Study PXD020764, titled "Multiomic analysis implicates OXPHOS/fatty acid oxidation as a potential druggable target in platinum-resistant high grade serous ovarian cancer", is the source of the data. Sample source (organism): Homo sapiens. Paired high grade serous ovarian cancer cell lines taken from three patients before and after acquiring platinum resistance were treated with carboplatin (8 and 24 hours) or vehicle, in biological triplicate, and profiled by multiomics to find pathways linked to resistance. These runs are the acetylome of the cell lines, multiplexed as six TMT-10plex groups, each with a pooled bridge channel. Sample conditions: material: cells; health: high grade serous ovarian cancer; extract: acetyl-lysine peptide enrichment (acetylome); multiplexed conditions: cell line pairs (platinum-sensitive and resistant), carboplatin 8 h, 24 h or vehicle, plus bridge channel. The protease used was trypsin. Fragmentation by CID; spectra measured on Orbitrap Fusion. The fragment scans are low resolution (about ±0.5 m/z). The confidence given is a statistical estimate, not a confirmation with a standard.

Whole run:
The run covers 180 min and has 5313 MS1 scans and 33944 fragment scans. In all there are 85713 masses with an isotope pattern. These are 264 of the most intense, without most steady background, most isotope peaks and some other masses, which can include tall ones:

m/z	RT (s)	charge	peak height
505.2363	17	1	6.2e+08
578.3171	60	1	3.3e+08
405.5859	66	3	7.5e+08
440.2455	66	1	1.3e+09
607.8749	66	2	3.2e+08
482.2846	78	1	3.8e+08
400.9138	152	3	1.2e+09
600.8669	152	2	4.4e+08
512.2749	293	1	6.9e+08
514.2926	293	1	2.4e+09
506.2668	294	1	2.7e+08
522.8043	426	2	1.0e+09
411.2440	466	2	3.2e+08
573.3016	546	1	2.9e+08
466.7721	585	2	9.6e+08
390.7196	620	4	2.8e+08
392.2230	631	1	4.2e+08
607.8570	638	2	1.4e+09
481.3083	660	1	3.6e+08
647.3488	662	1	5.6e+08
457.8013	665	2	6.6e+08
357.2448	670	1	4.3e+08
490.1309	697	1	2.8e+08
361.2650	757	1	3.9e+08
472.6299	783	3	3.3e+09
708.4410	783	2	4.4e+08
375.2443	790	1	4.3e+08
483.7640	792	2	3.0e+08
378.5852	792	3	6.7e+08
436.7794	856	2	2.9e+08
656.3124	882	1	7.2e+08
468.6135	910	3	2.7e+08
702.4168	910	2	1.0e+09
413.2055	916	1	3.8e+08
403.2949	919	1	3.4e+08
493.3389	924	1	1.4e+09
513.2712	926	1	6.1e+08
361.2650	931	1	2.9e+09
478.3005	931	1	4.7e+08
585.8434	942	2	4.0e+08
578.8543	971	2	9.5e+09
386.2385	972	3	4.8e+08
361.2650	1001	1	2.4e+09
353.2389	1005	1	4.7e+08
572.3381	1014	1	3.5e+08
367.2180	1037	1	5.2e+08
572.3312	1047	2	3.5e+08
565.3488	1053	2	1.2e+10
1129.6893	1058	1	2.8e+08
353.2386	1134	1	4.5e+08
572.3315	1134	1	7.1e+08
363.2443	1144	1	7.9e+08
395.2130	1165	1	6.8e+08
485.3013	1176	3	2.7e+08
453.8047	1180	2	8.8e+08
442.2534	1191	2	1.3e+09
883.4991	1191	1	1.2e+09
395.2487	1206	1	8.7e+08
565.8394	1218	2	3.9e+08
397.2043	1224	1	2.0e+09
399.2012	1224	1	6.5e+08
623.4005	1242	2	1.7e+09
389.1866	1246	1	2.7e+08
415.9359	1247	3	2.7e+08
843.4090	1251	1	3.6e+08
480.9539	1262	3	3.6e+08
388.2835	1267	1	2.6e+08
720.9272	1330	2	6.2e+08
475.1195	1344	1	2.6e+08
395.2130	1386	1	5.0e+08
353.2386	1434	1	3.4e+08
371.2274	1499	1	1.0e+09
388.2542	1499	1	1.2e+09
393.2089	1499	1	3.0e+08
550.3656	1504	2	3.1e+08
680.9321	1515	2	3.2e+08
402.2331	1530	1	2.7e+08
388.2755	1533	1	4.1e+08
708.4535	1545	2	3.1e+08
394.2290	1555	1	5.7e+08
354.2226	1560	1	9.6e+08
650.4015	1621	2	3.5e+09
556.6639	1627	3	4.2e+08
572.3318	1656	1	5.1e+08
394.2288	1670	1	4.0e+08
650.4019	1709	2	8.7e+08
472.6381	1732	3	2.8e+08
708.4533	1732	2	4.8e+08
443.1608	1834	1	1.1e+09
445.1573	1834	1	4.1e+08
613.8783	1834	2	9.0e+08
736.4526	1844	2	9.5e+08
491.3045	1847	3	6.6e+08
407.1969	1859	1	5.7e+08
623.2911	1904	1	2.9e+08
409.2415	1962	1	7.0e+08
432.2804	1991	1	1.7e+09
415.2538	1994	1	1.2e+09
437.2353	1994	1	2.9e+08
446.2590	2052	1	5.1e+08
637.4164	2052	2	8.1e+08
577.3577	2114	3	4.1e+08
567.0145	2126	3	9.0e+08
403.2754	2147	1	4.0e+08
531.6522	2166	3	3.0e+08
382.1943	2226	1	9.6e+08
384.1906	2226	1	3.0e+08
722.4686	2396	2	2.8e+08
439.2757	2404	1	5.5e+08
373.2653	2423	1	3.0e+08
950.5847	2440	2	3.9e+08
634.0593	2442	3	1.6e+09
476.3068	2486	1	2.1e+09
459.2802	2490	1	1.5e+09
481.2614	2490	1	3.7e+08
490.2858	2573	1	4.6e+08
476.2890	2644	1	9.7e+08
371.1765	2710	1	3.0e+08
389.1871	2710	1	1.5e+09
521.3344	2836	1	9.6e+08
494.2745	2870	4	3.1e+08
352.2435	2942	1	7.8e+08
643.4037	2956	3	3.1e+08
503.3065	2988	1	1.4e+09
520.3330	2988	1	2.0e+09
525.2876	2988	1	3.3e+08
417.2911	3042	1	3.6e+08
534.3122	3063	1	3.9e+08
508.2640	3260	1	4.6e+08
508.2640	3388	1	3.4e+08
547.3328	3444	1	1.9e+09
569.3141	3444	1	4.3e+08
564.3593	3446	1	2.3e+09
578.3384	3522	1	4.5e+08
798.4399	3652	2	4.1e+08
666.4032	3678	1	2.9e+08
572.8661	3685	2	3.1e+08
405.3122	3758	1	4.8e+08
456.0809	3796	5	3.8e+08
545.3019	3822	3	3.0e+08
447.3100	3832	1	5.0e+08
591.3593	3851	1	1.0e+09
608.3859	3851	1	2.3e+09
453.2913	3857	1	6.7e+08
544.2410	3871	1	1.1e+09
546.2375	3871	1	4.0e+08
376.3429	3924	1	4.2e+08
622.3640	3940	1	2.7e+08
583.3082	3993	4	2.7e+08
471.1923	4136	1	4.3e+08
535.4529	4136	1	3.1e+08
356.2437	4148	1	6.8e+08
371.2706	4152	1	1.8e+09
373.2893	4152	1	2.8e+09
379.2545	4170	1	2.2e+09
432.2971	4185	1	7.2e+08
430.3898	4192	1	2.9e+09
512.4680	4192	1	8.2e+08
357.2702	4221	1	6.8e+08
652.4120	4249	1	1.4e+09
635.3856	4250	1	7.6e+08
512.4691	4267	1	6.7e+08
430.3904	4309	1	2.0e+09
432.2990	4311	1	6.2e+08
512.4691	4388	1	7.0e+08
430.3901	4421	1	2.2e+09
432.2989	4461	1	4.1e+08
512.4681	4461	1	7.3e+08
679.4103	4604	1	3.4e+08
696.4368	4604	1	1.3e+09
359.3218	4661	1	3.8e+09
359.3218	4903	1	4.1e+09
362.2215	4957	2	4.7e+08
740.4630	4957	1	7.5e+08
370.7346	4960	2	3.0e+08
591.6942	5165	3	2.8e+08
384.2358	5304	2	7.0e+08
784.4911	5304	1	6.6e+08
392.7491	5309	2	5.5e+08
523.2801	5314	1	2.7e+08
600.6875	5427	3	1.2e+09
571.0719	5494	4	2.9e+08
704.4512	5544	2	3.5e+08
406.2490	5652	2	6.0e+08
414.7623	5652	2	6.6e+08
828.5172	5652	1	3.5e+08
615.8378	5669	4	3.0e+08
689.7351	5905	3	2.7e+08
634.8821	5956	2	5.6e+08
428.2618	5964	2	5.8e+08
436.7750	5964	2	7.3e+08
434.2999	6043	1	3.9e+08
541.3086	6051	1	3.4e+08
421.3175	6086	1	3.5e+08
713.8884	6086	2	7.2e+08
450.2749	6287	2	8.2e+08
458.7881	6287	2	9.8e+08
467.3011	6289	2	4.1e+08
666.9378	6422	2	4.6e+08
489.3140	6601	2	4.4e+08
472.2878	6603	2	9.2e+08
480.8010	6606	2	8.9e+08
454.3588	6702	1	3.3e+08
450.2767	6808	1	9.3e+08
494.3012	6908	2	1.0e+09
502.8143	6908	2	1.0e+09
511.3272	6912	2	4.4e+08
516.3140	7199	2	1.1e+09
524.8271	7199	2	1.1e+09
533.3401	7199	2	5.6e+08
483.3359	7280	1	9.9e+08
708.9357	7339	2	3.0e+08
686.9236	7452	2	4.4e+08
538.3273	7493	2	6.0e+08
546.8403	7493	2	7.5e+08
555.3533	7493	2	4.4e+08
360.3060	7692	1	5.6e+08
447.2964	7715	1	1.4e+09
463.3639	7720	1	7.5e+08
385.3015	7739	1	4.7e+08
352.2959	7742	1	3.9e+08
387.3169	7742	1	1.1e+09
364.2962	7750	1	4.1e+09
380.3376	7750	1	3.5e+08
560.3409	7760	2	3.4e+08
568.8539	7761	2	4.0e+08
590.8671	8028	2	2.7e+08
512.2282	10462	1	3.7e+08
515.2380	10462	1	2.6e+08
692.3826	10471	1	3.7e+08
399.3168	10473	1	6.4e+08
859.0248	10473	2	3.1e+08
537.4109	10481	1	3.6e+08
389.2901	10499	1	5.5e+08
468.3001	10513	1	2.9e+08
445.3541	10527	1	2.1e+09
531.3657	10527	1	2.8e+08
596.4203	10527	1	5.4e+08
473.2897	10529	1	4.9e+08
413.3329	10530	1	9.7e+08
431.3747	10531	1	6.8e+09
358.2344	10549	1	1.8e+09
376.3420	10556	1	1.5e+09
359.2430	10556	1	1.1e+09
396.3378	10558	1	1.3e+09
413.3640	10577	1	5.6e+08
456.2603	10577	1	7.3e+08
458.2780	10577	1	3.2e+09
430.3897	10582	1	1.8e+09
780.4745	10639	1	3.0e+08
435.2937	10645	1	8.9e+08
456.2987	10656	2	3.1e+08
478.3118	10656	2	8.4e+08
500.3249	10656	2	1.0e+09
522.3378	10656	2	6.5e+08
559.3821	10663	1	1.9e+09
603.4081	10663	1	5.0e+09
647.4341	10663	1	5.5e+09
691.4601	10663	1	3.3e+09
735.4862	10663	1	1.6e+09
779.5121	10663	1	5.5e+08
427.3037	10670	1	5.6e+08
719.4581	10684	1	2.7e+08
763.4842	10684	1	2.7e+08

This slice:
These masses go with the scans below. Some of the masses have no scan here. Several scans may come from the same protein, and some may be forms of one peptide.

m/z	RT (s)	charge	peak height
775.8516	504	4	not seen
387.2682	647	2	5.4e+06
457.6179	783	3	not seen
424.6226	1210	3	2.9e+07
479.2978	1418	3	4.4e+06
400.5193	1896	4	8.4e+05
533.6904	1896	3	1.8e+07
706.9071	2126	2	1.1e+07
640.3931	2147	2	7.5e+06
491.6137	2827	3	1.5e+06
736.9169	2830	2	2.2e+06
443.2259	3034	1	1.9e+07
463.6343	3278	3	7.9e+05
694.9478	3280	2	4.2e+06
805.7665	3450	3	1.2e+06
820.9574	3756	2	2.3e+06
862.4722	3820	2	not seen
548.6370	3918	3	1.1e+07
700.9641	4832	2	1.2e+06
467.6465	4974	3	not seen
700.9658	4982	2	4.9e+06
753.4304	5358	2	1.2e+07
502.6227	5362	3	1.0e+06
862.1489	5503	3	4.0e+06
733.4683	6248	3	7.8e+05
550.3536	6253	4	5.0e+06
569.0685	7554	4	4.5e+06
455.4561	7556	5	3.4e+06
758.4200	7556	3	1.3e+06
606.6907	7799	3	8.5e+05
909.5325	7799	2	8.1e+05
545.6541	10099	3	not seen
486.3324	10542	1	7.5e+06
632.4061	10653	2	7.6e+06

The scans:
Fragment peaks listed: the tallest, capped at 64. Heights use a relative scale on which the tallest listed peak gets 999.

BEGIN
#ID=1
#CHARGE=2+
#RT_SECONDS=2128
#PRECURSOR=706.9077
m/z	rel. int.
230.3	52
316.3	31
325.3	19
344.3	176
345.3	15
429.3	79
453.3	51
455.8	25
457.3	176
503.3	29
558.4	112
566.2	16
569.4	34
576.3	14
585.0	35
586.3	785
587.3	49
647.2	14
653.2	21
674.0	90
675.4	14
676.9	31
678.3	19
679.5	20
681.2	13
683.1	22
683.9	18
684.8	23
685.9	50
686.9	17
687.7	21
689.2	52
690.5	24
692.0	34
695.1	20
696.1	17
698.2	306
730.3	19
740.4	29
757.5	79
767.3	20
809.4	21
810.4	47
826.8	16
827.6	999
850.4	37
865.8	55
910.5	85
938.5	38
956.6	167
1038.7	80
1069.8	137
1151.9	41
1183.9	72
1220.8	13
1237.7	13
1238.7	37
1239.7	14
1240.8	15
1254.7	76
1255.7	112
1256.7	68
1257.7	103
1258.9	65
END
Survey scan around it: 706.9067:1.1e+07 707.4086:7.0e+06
First choice: (tmt)-NLEPGK(ac)QISR
Probability correct: 99%
Close rivals: none in contention
Peaks accounted for: 316.3 = a1; 344.3 = b1; 429.3 = a2; 457.3 = b2; 503.3 = y4; 558.4 = a3; 569.4 = b3-NH3; 586.3 = b3; 587.3 = b3 13C; 698.2 = prec-H2O++; 740.4 = b5; 810.4 = y7-NH3; 827.6 = y7; 910.5 = b6; 938.5 = y8-H2O; 956.6 = y8; 1038.7 = b7; 1069.8 = y9; 1151.9 = b8; 1238.7 = b9; 1239.7 = b9 13C

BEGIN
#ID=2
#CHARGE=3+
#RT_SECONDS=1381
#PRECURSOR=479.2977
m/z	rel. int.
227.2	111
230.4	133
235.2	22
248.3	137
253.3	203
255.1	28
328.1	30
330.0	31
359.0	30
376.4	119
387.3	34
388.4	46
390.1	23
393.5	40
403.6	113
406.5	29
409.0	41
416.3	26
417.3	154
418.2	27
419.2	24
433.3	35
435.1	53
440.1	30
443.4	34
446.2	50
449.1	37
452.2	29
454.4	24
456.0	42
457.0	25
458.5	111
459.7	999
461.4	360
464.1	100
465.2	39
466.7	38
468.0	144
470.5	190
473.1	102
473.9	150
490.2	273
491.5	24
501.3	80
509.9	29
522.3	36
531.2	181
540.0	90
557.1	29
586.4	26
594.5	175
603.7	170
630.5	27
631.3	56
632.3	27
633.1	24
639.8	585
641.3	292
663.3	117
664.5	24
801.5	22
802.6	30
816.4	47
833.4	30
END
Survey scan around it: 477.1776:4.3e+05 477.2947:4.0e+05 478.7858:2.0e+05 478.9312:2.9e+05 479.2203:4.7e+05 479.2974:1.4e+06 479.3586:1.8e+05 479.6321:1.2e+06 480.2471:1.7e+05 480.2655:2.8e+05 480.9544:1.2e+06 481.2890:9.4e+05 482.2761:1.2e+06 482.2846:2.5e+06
First choice: (tmt)-RGYGK(ac)INK(tmt)
Probability correct: 99%
Close rivals: none in contention
Peaks accounted for: 376.4 = y1; 387.3 = y4++; 417.3 = b5++; 443.4 = b2; 473.9 = b6++; 490.2 = y2; 531.2 = b7++; 603.7 = y3; 663.3 = b4; 664.5 = b4 13C; 833.4 = b5

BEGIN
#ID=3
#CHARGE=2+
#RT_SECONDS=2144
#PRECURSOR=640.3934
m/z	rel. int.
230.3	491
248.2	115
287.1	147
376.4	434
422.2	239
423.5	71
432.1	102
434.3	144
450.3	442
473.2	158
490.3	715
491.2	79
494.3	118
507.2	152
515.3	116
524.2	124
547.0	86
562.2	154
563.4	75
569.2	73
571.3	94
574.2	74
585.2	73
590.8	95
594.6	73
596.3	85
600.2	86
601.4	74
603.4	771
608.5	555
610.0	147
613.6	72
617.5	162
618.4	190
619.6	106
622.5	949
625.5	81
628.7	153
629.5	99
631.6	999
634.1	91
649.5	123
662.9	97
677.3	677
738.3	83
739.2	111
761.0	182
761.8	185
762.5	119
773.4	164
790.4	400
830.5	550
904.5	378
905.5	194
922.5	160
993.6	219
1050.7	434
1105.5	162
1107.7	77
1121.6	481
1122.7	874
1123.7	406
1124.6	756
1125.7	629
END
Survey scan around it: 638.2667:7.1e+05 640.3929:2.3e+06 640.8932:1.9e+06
Compared with scan 2, this peptide measures about 156.10 Da lighter. The peaks in common include scan 2's y1, y2 and y3. Moved by the same mass: scan 2's b2 to 287.1 (b1 here), b4 to 507.2 (b3 here), b5 to 677.3 (b4 here).
First choice: (tmt)-GYGK(ac)INK(tmt)
Probability correct: 99%
Close rivals: none in contention
Peaks accounted for: 287.1 = b1; 376.4 = y1; 422.2 = a2; 432.1 = b2-H2O; 450.3 = b2; 473.2 = y2-NH3; 490.3 = y2; 491.2 = y2 13C; 507.2 = b3; 603.4 = y3; 631.6 = prec-H2O++; 677.3 = b4; 773.4 = y4 or b5-NH3; 790.4 = b5; 830.5 = y5; 904.5 = b6; 905.5 = b6 13C; 993.6 = y6

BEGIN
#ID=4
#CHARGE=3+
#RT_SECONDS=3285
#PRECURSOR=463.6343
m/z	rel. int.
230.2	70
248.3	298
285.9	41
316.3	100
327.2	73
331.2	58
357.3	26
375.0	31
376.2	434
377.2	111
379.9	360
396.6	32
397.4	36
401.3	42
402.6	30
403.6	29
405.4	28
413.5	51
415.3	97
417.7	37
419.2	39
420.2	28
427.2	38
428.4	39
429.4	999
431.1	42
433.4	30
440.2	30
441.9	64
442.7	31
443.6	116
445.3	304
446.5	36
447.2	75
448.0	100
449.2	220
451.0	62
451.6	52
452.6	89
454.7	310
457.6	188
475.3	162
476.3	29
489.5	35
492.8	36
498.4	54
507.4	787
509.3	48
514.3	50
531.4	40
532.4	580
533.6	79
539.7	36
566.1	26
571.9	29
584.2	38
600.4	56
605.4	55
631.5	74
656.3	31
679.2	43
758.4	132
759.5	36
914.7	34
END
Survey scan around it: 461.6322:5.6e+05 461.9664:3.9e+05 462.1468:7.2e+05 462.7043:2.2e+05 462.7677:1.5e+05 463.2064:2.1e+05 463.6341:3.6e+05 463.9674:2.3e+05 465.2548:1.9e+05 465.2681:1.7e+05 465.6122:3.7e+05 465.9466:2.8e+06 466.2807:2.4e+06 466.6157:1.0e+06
First choice: (tmt)-TSLGK(ac)VGVK(tmt)
Probability correct: 99%
Close rivals: none in contention
Peaks accounted for: 316.3 = y4++; 331.2 = b1; 376.2 = y1; 377.2 = y1 13C; 379.9 = b5++; 429.4 = b6++; 449.2 = b7-NH3++ or b7-H2O++; 475.3 = y2; 476.3 = y2 13C; 507.4 = b8++; 531.4 = b3; 532.4 = y3; 631.5 = y4; 758.4 = b5; 759.5 = b5 13C

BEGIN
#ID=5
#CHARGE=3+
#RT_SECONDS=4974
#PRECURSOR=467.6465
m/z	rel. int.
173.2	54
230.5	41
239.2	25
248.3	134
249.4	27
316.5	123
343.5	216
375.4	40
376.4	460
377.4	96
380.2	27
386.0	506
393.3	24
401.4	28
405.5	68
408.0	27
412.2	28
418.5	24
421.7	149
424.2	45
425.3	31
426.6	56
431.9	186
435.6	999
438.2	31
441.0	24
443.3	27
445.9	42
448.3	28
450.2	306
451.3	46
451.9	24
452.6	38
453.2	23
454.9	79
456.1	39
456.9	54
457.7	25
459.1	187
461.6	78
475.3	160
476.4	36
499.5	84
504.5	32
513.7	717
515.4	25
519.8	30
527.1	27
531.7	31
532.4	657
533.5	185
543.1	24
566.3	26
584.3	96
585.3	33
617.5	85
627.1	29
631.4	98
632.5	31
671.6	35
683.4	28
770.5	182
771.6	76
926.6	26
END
First choice: (tmt)-ISLGK(ac)VGVK(tmt)
Probability correct: 99%
Close rivals: none in contention
Peaks accounted for: 316.5 = y4++; 376.4 = y1; 377.4 = y1 13C; 386.0 = b5++; 401.4 = y5++; 435.6 = b6++; 475.3 = y2; 476.4 = y2 13C; 513.7 = b8++; 532.4 = y3; 533.5 = y3 13C; 631.4 = y4; 632.5 = y4 13C; 770.5 = b5; 771.6 = b5 13C; 926.6 = b7

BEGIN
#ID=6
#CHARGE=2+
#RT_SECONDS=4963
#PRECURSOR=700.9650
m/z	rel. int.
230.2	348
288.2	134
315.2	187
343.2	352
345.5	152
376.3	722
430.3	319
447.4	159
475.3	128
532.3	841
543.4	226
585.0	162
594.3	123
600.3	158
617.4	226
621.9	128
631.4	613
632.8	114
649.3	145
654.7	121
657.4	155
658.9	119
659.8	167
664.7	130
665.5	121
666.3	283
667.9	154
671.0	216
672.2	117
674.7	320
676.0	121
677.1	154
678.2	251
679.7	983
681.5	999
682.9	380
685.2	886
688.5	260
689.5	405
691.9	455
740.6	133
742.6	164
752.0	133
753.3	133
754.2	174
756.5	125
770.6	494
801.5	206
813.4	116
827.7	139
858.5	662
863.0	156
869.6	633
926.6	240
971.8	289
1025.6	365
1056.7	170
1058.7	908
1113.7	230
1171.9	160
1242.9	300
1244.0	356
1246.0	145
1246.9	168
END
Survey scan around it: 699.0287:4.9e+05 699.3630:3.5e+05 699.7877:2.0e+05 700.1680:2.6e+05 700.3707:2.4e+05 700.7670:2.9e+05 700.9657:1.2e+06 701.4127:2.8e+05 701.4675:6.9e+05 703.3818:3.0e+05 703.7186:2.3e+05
The same neutral mass as scan 5, at another charge and at about the same time. Recurring here: that scan's b5, b7, y1, y2, y3 and y4.
First choice: (tmt)-ISLGK(ac)VGVK(tmt)
Probability correct: 99%
Close rivals: none in contention
Peaks accounted for: 315.2 = a1; 343.2 = b1; 376.3 = y1; 430.3 = b2; 475.3 = y2; 532.3 = y3; 543.4 = b3; 600.3 = b4; 631.4 = y4; 691.9 = prec-H2O++; 770.6 = b5; 801.5 = y5; 858.5 = y6; 869.6 = b6; 926.6 = b7; 971.8 = y7; 1025.6 = b8; 1058.7 = y8

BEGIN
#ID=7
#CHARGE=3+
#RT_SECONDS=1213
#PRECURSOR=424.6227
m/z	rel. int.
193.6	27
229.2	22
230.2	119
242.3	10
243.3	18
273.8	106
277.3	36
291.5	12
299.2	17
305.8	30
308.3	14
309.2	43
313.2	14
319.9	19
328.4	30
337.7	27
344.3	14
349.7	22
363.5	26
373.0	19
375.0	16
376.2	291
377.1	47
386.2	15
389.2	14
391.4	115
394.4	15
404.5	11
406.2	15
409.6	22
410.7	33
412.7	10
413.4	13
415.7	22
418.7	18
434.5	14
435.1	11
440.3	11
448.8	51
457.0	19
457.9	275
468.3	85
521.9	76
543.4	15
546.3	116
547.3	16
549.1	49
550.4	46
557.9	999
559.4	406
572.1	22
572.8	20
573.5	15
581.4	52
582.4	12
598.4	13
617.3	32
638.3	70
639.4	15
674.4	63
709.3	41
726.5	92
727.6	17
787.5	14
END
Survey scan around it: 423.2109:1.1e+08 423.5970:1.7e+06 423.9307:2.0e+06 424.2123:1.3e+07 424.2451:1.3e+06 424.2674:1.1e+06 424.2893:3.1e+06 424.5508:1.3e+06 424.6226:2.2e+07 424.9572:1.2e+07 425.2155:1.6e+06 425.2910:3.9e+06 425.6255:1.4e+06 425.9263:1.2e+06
First choice: (tmt)-RVIGAK(ac)K(tmt)
Probability correct: 99%
Close rivals: none in contention
Peaks accounted for: 193.6 = b1++; 273.8 = y2++; 309.2 = y3++; 328.4 = b4++; 337.7 = y4++; 376.2 = y1; 377.1 = y1 13C; 448.8 = b6++; 468.3 = b2-NH3; 546.3 = y2; 547.3 = y2 13C; 581.4 = b3-NH3; 582.4 = b3-NH3 13C; 617.3 = y3; 638.3 = b4-NH3; 639.4 = b4-NH3 13C; 674.4 = y4; 726.5 = b5; 727.6 = b5 13C

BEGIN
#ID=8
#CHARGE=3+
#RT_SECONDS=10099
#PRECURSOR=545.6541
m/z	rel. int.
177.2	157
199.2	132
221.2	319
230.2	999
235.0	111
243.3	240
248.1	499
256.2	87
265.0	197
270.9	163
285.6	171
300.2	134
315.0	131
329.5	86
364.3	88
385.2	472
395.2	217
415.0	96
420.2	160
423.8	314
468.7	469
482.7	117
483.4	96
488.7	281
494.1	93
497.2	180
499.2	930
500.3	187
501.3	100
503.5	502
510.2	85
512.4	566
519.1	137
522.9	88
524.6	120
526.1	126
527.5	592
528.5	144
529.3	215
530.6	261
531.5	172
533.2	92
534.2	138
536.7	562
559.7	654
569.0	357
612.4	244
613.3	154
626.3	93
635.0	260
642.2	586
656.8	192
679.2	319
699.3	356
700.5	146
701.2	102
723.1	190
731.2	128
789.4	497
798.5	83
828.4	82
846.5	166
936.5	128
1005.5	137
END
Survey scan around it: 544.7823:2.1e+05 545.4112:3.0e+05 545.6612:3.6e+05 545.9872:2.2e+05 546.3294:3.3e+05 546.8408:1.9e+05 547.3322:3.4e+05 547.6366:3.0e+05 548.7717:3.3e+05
First choice: (tmt)-DLALFFSLNPIR
Probability correct: 99%
Close rivals: none in contention
Peaks accounted for: 385.2 = y3; 423.8 = y7++; 468.7 = b6++; 497.2 = y8++; 499.2 = y4; 500.3 = y4 13C; 503.5 = b7-H2O++; 512.4 = b7++; 529.3 = b3; 559.7 = b8-H2O++; 569.0 = b8++; 612.4 = y5; 626.3 = b9++; 642.2 = b4; 699.3 = y6; 700.5 = y6 13C; 731.2 = b11++; 789.4 = b5; 846.5 = y7; 936.5 = b6; 1005.5 = b7-H2O

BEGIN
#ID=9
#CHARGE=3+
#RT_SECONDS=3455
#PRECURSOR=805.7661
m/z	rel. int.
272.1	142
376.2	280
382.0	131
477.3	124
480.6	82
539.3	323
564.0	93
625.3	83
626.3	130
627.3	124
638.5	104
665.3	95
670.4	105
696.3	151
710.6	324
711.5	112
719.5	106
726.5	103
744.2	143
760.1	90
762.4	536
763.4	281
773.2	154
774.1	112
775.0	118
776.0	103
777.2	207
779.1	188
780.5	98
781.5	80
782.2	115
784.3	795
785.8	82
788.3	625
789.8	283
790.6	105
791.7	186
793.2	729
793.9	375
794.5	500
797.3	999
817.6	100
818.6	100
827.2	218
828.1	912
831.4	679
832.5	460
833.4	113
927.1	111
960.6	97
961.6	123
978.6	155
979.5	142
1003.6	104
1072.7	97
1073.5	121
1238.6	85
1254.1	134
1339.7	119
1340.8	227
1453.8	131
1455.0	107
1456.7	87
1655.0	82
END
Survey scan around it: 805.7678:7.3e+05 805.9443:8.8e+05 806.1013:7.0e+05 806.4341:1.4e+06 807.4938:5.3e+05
First choice: (tmt)-IAC(cam)K(ac)SPPPESVDTPTSTK(tmt)
Probability correct: 99%
Close rivals: none in contention
Peaks accounted for: 376.2 = y1; 382.0 = y5++; 477.3 = y2; 539.3 = y8++; 626.3 = b9++; 638.5 = y10-H2O++; 665.3 = y4; 696.3 = y11++; 710.6 = b11-H2O++; 719.5 = b11++; 762.4 = y5; 763.4 = y5 13C; 777.2 = b12++; 793.2 = y13++; 831.4 = b5; 832.5 = b5 13C; 978.6 = y7

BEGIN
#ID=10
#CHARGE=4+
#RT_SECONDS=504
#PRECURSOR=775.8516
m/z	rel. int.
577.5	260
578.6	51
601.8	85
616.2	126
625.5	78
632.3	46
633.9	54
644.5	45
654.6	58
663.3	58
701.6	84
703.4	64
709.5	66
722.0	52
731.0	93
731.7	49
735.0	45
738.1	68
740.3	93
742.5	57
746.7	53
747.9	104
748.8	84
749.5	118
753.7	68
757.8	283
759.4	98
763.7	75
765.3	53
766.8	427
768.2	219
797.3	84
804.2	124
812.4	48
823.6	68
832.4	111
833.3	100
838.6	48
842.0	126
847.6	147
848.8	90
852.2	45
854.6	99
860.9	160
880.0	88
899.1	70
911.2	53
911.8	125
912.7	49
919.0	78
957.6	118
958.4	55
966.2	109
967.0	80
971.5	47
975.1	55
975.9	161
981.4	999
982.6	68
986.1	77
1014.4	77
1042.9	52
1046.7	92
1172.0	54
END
First choice: (tmt)-GGSGGSYGRGSRGGSGGSYGGGGSGGGYGGGSGSR picked at isotope +1
Probability correct: 99%
Close rivals: none in contention
Peaks accounted for: 577.5 = y7; 578.6 = y7 13C; 797.3 = y9; 842.0 = b28+++; 854.6 = y10; 981.4 = y12-NH3; 982.6 = y12-NH3 13C; 1046.7 = y26++

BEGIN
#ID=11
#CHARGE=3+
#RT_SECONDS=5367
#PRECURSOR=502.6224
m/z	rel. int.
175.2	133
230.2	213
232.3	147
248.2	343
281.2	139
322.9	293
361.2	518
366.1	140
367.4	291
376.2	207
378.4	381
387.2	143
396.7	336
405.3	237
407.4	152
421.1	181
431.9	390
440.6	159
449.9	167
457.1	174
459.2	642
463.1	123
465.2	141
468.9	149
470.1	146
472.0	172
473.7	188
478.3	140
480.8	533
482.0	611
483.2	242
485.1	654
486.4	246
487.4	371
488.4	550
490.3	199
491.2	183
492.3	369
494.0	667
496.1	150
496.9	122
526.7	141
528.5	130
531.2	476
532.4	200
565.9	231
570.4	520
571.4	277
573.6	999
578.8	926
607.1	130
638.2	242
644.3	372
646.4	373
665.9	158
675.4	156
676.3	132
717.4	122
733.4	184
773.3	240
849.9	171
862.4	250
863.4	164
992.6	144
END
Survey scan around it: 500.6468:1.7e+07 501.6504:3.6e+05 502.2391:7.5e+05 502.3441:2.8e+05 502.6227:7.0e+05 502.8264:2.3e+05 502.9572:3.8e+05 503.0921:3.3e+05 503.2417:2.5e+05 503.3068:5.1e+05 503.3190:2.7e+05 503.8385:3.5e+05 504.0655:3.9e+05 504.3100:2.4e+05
First choice: (tmt)-LNLYELK(ac)EGR
Probability correct: 99%
Close rivals: none in contention
Peaks accounted for: 175.2 = y1; 322.9 = y5++; 361.2 = y3; 387.2 = y6++; 431.9 = b5++; 468.9 = y7++; 488.4 = b6++; 531.2 = y4; 532.4 = y4 13C; 570.4 = b3; 573.6 = b7++; 644.3 = y5; 733.4 = b4; 773.3 = y6; 862.4 = b5; 863.4 = b5 13C

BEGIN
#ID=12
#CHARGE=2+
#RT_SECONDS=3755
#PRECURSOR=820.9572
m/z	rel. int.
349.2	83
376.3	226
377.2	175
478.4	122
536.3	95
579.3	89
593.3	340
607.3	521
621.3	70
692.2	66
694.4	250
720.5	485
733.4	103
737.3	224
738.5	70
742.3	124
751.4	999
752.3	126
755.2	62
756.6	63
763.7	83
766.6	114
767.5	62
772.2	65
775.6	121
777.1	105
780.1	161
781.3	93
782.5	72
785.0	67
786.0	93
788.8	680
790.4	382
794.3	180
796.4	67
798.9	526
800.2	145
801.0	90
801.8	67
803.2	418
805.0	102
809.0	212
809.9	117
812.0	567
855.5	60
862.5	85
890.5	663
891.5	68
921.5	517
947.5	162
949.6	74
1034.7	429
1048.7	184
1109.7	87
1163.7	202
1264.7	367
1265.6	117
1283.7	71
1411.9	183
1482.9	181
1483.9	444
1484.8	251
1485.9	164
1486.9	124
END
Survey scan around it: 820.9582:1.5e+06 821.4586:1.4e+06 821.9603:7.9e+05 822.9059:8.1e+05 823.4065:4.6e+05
First choice: (tmt)-FTELK(ac)GTGC(cam)K(tmt)
Probability correct: 99%
Close rivals: none in contention
Peaks accounted for: 349.2 = a1; 376.3 = y1; 478.4 = b2; 536.3 = y2; 579.3 = a3; 593.3 = y3; 607.3 = b3; 694.4 = y4; 720.5 = b4; 733.4 = y5-H2O; 751.4 = y5; 752.3 = y5 13C; 812.0 = prec-H2O++; 890.5 = b5; 891.5 = b5 13C; 921.5 = y6; 947.5 = b6; 1034.7 = y7; 1048.7 = b7; 1163.7 = y8; 1264.7 = y9

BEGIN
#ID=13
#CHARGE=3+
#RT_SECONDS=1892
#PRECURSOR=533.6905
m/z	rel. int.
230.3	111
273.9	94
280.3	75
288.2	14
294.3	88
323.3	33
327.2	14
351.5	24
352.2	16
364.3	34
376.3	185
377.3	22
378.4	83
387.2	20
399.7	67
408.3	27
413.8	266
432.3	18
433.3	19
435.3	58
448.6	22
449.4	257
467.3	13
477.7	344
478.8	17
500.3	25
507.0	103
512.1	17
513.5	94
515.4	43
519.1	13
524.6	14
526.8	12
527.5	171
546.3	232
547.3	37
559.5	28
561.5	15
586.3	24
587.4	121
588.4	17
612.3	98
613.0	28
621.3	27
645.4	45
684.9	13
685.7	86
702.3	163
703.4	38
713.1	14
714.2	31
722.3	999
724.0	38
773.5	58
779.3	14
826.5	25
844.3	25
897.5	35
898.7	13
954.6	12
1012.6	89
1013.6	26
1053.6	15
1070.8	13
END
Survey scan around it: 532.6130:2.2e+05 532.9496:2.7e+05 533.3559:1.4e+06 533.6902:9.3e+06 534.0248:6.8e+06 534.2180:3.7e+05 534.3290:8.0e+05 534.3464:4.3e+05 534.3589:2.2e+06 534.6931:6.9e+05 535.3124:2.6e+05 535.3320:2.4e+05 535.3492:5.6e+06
First choice: (tmt)-K(tmt)PAAAGVK(ac)K(tmt)
Probability correct: 99%
Close rivals: none in contention
Peaks accounted for: 273.9 = y2++; 294.3 = b1++; 323.3 = y3++; 376.3 = y1; 377.3 = y1 13C; 378.4 = b3++; 387.2 = y5++; 413.8 = b4++; 449.4 = b5++; 477.7 = b6++; 507.0 = y8++; 527.5 = b7++; 546.3 = y2; 547.3 = y2 13C; 559.5 = a1; 587.4 = b1; 588.4 = b1 13C; 612.3 = b8++; 645.4 = y3; 702.3 = y4; 703.4 = y4 13C; 773.5 = y5; 826.5 = b4; 897.5 = b5; 898.7 = b5 13C; 954.6 = b6; 1012.6 = y8; 1013.6 = y8 13C; 1053.6 = b7

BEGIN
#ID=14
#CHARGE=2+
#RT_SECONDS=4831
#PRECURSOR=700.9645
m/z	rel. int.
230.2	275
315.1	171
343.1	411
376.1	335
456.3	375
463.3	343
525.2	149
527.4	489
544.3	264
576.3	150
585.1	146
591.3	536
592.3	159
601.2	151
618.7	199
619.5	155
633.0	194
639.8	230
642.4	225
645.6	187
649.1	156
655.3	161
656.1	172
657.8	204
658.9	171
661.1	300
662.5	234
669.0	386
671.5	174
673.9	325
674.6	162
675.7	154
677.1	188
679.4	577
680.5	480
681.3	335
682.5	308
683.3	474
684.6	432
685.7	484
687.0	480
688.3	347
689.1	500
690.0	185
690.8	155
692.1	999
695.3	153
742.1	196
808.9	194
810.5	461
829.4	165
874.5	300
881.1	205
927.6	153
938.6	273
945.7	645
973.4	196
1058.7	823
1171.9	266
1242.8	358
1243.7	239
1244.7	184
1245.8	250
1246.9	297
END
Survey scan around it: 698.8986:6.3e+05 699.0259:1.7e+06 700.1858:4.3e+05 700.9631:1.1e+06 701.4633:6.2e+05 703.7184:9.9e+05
First choice: (tmt)-IIAK(ac)LQSK(tmt)
Probability correct: 98%
Close rivals: none in contention
Peaks accounted for: 315.1 = a1; 343.1 = b1; 376.1 = y1; 456.3 = b2; 463.3 = y2; 527.4 = b3; 591.3 = y3; 592.3 = y3 13C; 679.4 = b4-H2O; 692.1 = prec-H2O++; 810.5 = b5; 874.5 = y5; 938.6 = b6; 945.7 = y6; 1058.7 = y7

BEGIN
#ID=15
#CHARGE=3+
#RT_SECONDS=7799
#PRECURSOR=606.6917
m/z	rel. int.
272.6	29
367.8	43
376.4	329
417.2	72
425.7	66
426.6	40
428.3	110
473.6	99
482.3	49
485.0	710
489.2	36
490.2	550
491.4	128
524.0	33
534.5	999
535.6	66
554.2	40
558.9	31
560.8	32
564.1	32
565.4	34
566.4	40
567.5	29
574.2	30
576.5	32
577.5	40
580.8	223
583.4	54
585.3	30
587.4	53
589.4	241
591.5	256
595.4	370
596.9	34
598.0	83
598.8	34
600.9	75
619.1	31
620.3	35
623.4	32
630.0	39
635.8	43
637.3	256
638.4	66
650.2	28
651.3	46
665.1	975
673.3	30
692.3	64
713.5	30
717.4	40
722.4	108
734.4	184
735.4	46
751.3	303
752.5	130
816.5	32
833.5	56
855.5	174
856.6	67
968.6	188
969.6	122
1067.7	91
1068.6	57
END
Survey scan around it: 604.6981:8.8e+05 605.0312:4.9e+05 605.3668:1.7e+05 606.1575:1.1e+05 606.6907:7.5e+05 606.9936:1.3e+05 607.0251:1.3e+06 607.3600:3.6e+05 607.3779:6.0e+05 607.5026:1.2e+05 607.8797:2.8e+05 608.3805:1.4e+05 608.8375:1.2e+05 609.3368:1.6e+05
First choice: (tmt)-TTFLYLVNFNK(tmt)
Probability correct: 99%
Close rivals: none in contention
Peaks accounted for: 376.4 = y1 or y4++; 425.7 = y5++; 428.3 = b5++; 482.3 = y6++; 485.0 = b6++; 490.2 = y2; 491.4 = y2 13C; 534.5 = b7++; 591.5 = b8++; 637.3 = y3; 638.4 = y3 13C; 665.1 = b9++; 692.3 = b4; 734.4 = y4-NH3; 735.4 = y4-NH3 13C; 751.3 = y4; 752.5 = y4 13C; 855.5 = b5; 856.6 = b5 13C; 968.6 = b6; 969.6 = b6 13C; 1067.7 = b7; 1068.6 = b7 13C

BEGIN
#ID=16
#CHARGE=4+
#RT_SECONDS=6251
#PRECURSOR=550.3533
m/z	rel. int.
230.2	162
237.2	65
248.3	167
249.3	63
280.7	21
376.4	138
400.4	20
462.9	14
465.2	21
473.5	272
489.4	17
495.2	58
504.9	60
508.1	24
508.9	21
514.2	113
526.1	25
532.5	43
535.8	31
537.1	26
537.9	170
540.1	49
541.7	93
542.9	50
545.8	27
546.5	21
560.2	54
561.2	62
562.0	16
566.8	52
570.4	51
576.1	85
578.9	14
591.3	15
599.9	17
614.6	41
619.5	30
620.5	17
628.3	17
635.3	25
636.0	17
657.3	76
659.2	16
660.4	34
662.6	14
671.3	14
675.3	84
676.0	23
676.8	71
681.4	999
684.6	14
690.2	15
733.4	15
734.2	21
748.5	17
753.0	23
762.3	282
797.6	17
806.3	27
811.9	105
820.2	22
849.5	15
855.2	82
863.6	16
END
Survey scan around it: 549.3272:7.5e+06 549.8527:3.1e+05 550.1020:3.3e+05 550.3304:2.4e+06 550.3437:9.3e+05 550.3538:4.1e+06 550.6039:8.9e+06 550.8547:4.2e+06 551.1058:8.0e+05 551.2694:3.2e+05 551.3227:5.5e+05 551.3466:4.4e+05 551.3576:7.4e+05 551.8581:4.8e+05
First choice: (tmt)-LAFVIRIRGINGVSPK(tmt)
Probability correct: 99%
Close rivals: none in contention
Peaks accounted for: 376.4 = y1; 473.5 = y2; 514.2 = b12+++; 560.2 = y3; 576.1 = b14+++; 660.4 = b4

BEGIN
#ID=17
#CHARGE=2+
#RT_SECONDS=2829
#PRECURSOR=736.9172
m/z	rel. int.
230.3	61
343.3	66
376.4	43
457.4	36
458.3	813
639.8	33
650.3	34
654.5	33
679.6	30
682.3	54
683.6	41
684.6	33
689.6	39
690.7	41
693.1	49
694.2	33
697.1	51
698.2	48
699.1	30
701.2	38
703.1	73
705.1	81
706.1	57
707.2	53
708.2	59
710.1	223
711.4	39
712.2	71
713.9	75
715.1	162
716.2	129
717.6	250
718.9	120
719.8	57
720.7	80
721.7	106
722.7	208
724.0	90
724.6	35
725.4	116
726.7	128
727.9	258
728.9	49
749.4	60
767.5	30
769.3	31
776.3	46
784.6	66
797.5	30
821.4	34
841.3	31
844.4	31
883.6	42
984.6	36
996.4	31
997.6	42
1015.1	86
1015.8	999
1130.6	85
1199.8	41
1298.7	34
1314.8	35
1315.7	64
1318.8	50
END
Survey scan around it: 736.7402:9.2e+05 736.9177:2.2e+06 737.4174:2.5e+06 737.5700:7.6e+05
First choice: (tmt)-LDPAASVTGSK(ac)R
Probability correct: 99%
Close rivals: none in contention
Peaks accounted for: 343.3 = b1; 458.3 = b2; 679.6 = b5-H2O; 689.6 = y6; 727.9 = prec-H2O++; 776.3 = y7; 784.6 = b6; 883.6 = b7; 984.6 = b8; 997.6 = y10-H2O; 1015.8 = y10; 1130.6 = y11; 1298.7 = b11

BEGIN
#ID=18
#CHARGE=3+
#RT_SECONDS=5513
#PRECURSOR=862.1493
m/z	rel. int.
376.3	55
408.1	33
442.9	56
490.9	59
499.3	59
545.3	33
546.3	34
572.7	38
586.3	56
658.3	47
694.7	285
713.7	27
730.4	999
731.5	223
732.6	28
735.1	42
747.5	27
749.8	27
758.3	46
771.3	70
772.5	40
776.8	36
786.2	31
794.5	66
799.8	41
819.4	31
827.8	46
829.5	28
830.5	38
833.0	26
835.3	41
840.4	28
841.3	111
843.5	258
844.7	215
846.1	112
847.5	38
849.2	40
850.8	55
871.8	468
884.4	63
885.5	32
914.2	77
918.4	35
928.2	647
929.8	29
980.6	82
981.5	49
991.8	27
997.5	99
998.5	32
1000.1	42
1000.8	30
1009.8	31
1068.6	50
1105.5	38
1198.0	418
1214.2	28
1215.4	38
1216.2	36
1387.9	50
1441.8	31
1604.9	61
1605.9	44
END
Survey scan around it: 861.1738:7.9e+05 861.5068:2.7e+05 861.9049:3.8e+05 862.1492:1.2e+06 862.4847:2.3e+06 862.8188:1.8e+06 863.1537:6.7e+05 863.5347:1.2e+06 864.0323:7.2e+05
First choice: (tmt)-NNQGQLIAEPFYHLPSK(ac)K(tmt)
Probability correct: 99%
Close rivals: none in contention
Peaks accounted for: 376.3 = y1; 546.3 = y2; 586.3 = b3; 694.7 = y9++; 730.4 = y4; 731.5 = y4 13C; 771.3 = b5; 772.5 = b5 13C; 843.5 = y5; 871.8 = b13++; 884.4 = b6; 885.5 = b6 13C; 928.2 = b14++; 980.6 = y6; 981.5 = y6 13C; 997.5 = b7; 998.5 = b7 13C; 1000.1 = y15++; 1068.6 = b8; 1387.9 = y9; 1441.8 = b11; 1604.9 = b12; 1605.9 = b12 13C

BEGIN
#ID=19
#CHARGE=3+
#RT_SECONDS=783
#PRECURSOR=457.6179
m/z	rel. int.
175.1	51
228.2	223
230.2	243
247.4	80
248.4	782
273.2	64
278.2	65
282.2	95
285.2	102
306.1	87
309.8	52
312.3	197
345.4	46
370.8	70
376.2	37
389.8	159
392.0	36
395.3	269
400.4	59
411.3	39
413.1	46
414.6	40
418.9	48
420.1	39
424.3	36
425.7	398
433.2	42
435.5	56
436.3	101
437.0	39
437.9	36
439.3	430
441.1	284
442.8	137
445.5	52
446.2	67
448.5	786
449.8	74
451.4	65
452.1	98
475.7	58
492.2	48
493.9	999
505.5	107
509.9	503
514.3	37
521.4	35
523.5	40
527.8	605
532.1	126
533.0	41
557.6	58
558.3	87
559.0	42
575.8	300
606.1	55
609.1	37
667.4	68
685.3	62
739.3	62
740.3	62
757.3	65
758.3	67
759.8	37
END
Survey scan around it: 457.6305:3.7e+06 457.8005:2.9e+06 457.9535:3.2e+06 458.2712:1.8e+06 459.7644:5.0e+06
First choice: not identified

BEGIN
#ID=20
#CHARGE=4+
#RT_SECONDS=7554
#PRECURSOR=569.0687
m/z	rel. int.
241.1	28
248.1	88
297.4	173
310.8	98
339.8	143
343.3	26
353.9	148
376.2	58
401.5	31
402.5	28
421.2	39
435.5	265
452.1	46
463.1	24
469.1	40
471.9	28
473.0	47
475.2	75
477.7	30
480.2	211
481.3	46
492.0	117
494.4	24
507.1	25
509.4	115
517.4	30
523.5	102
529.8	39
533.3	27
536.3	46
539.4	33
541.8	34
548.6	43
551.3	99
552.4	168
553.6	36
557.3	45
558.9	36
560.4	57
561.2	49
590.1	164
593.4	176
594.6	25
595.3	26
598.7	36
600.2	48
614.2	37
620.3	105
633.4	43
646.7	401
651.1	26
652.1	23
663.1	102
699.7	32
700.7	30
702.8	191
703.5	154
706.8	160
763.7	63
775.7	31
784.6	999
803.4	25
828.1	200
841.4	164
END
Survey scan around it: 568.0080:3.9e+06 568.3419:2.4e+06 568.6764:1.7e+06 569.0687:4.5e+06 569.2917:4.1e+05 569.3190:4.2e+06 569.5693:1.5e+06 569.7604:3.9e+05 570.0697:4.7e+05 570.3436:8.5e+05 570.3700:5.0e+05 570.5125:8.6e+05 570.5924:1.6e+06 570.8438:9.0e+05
First choice: (tmt)-LHLIYLINDVLHHC(cam)QR
Probability correct: 99%
Close rivals: none in contention
Peaks accounted for: 297.4 = b3++; 343.3 = b1; 353.9 = b4++; 435.5 = b5++; 463.1 = y3; 480.2 = b2; 481.3 = b2 13C; 492.0 = b6++; 523.5 = y12+++; 590.1 = y9++; 593.4 = b3; 600.2 = y4; 646.7 = y10++; 663.1 = b9++; 702.8 = y11++; 784.6 = y12++

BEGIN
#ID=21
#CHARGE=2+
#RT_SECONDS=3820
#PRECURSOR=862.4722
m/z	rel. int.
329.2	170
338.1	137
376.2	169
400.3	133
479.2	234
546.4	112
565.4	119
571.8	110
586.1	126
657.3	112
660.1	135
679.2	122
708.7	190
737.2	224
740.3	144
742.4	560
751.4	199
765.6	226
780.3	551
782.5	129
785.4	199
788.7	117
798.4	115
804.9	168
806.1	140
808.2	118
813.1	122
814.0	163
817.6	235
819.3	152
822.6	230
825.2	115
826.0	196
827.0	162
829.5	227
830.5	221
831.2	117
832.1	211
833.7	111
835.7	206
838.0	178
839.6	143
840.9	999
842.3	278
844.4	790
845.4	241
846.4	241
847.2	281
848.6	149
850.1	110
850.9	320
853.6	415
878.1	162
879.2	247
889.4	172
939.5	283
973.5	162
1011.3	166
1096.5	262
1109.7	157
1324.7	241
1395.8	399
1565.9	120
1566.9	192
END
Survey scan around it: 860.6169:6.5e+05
First choice: (tmt)-VASQK(ac)GMSVYGLGR
Probability correct: 99%
Close rivals: none in contention
Peaks accounted for: 329.2 = b1; 400.3 = b2; 565.4 = y5; 751.4 = y7; 785.4 = b5; 853.6 = prec-H2O++; 939.5 = y9; 973.5 = b7; 1109.7 = y10; 1324.7 = y12; 1395.8 = y13

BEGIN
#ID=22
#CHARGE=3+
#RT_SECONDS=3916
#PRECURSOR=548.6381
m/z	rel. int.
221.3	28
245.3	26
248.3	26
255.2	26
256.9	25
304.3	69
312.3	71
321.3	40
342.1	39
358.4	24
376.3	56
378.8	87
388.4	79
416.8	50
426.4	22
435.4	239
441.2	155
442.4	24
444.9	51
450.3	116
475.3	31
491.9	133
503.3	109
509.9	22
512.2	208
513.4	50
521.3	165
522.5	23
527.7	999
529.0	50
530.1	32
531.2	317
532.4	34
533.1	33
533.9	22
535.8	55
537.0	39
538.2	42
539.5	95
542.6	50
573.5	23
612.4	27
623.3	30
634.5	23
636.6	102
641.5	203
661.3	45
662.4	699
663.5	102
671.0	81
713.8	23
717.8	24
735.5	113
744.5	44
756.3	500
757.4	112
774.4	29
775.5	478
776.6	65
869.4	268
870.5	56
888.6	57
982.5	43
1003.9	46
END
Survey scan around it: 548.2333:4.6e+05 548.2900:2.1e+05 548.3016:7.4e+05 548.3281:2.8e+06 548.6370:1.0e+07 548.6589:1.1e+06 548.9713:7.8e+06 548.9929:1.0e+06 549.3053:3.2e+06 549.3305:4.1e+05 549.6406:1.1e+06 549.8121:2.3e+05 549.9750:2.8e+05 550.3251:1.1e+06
First choice: (tmt)-YGVIILDEAHER
Probability correct: 99%
Close rivals: none in contention
Peaks accounted for: 304.3 = y2; 378.8 = y6++; 435.4 = y7++; 441.2 = y3; 442.4 = y3 13C; 444.9 = b6++; 450.3 = b2; 491.9 = y8++; 512.2 = y4; 513.4 = y4 13C; 521.3 = a3; 531.2 = b3-H2O; 532.4 = b3-H2O 13C; 539.5 = y9-H2O++; 623.3 = y5-H2O; 641.5 = y5; 662.4 = b4; 663.5 = b4 13C; 671.0 = b10++; 735.5 = b11++; 756.3 = y6; 757.4 = y6 13C; 775.5 = b5; 776.6 = b5 13C; 869.4 = y7; 870.5 = y7 13C; 888.6 = b6; 982.5 = y8

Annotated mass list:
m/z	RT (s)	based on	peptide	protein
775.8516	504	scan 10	(tmt)-GGSGGSYGRGSRGGSGGSYGGGGSGGGYGGGSGSR picked at isotope +1	KRT9 (or a close relative), a contaminant
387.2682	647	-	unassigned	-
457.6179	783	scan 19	unassigned	-
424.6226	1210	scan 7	(tmt)-RVIGAK(ac)K(tmt)	SMC3
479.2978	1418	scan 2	(tmt)-RGYGK(ac)INK(tmt)	RPL7
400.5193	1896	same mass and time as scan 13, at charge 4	(tmt)-K(tmt)PAAAGVK(ac)K(tmt)	H1-5
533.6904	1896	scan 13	(tmt)-K(tmt)PAAAGVK(ac)K(tmt)	H1-5
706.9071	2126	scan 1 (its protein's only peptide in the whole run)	(tmt)-NLEPGK(ac)QISR	DAXX (rests on one peptide)
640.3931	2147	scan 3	(tmt)-GYGK(ac)INK(tmt)	RPL7
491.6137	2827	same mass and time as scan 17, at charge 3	(tmt)-LDPAASVTGSK(ac)R	MKI67
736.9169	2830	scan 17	(tmt)-LDPAASVTGSK(ac)R	MKI67
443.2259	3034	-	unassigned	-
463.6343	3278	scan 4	(tmt)-TSLGK(ac)VGVK(tmt)	MKI67
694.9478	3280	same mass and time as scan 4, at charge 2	(tmt)-TSLGK(ac)VGVK(tmt)	MKI67
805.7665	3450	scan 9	(tmt)-IAC(cam)K(ac)SPPPESVDTPTSTK(tmt)	MKI67
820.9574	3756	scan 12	(tmt)-FTELK(ac)GTGC(cam)K(tmt)	SEPHS1
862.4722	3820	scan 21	(tmt)-VASQK(ac)GMSVYGLGR	CNN3
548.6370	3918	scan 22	(tmt)-YGVIILDEAHER	DHX15
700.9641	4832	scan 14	(tmt)-IIAK(ac)LQSK(tmt)	DHX15
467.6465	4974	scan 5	(tmt)-ISLGK(ac)VGVK(tmt)	MKI67
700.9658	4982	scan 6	(tmt)-ISLGK(ac)VGVK(tmt)	MKI67
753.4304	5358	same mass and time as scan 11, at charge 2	(tmt)-LNLYELK(ac)EGR	PSMB3
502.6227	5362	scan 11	(tmt)-LNLYELK(ac)EGR	PSMB3
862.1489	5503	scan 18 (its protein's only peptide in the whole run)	(tmt)-NNQGQLIAEPFYHLPSK(ac)K(tmt)	PBRM1 (rests on one peptide)
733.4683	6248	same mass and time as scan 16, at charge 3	(tmt)-LAFVIRIRGINGVSPK(tmt)	RPL7
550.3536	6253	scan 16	(tmt)-LAFVIRIRGINGVSPK(tmt)	RPL7
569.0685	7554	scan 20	(tmt)-LHLIYLINDVLHHC(cam)QR	CHERP
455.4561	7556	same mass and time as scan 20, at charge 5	(tmt)-LHLIYLINDVLHHC(cam)QR	CHERP
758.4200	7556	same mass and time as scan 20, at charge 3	(tmt)-LHLIYLINDVLHHC(cam)QR	CHERP
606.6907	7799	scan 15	(tmt)-TTFLYLVNFNK(tmt)	CEMIP2
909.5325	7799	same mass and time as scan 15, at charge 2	(tmt)-TTFLYLVNFNK(tmt)	CEMIP2
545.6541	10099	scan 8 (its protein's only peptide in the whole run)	(tmt)-DLALFFSLNPIR	WASHC4 (rests on one peptide)
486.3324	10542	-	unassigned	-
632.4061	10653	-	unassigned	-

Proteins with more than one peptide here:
- Scans 2, 3 and 16: 3 peptides of Large ribosomal subunit protein uL30 (RPL7, P18124). These scans cover residues 89-104 and 157-164 of its 248 residues.
- Scans 4, 5, 6, 9 and 17: 4 peptides of Proliferation marker protein Ki-67 (MKI67, P46013). These scans cover residues 1127-1144, 1442-1453, 1635-1643 and 2001-2009 of its 3256 residues.
- Scans 14 and 22: 2 peptides of ATP-dependent RNA helicase DHX15 (DHX15, O43143). These scans cover residues 254-265 and 783-790 of its 795 residues.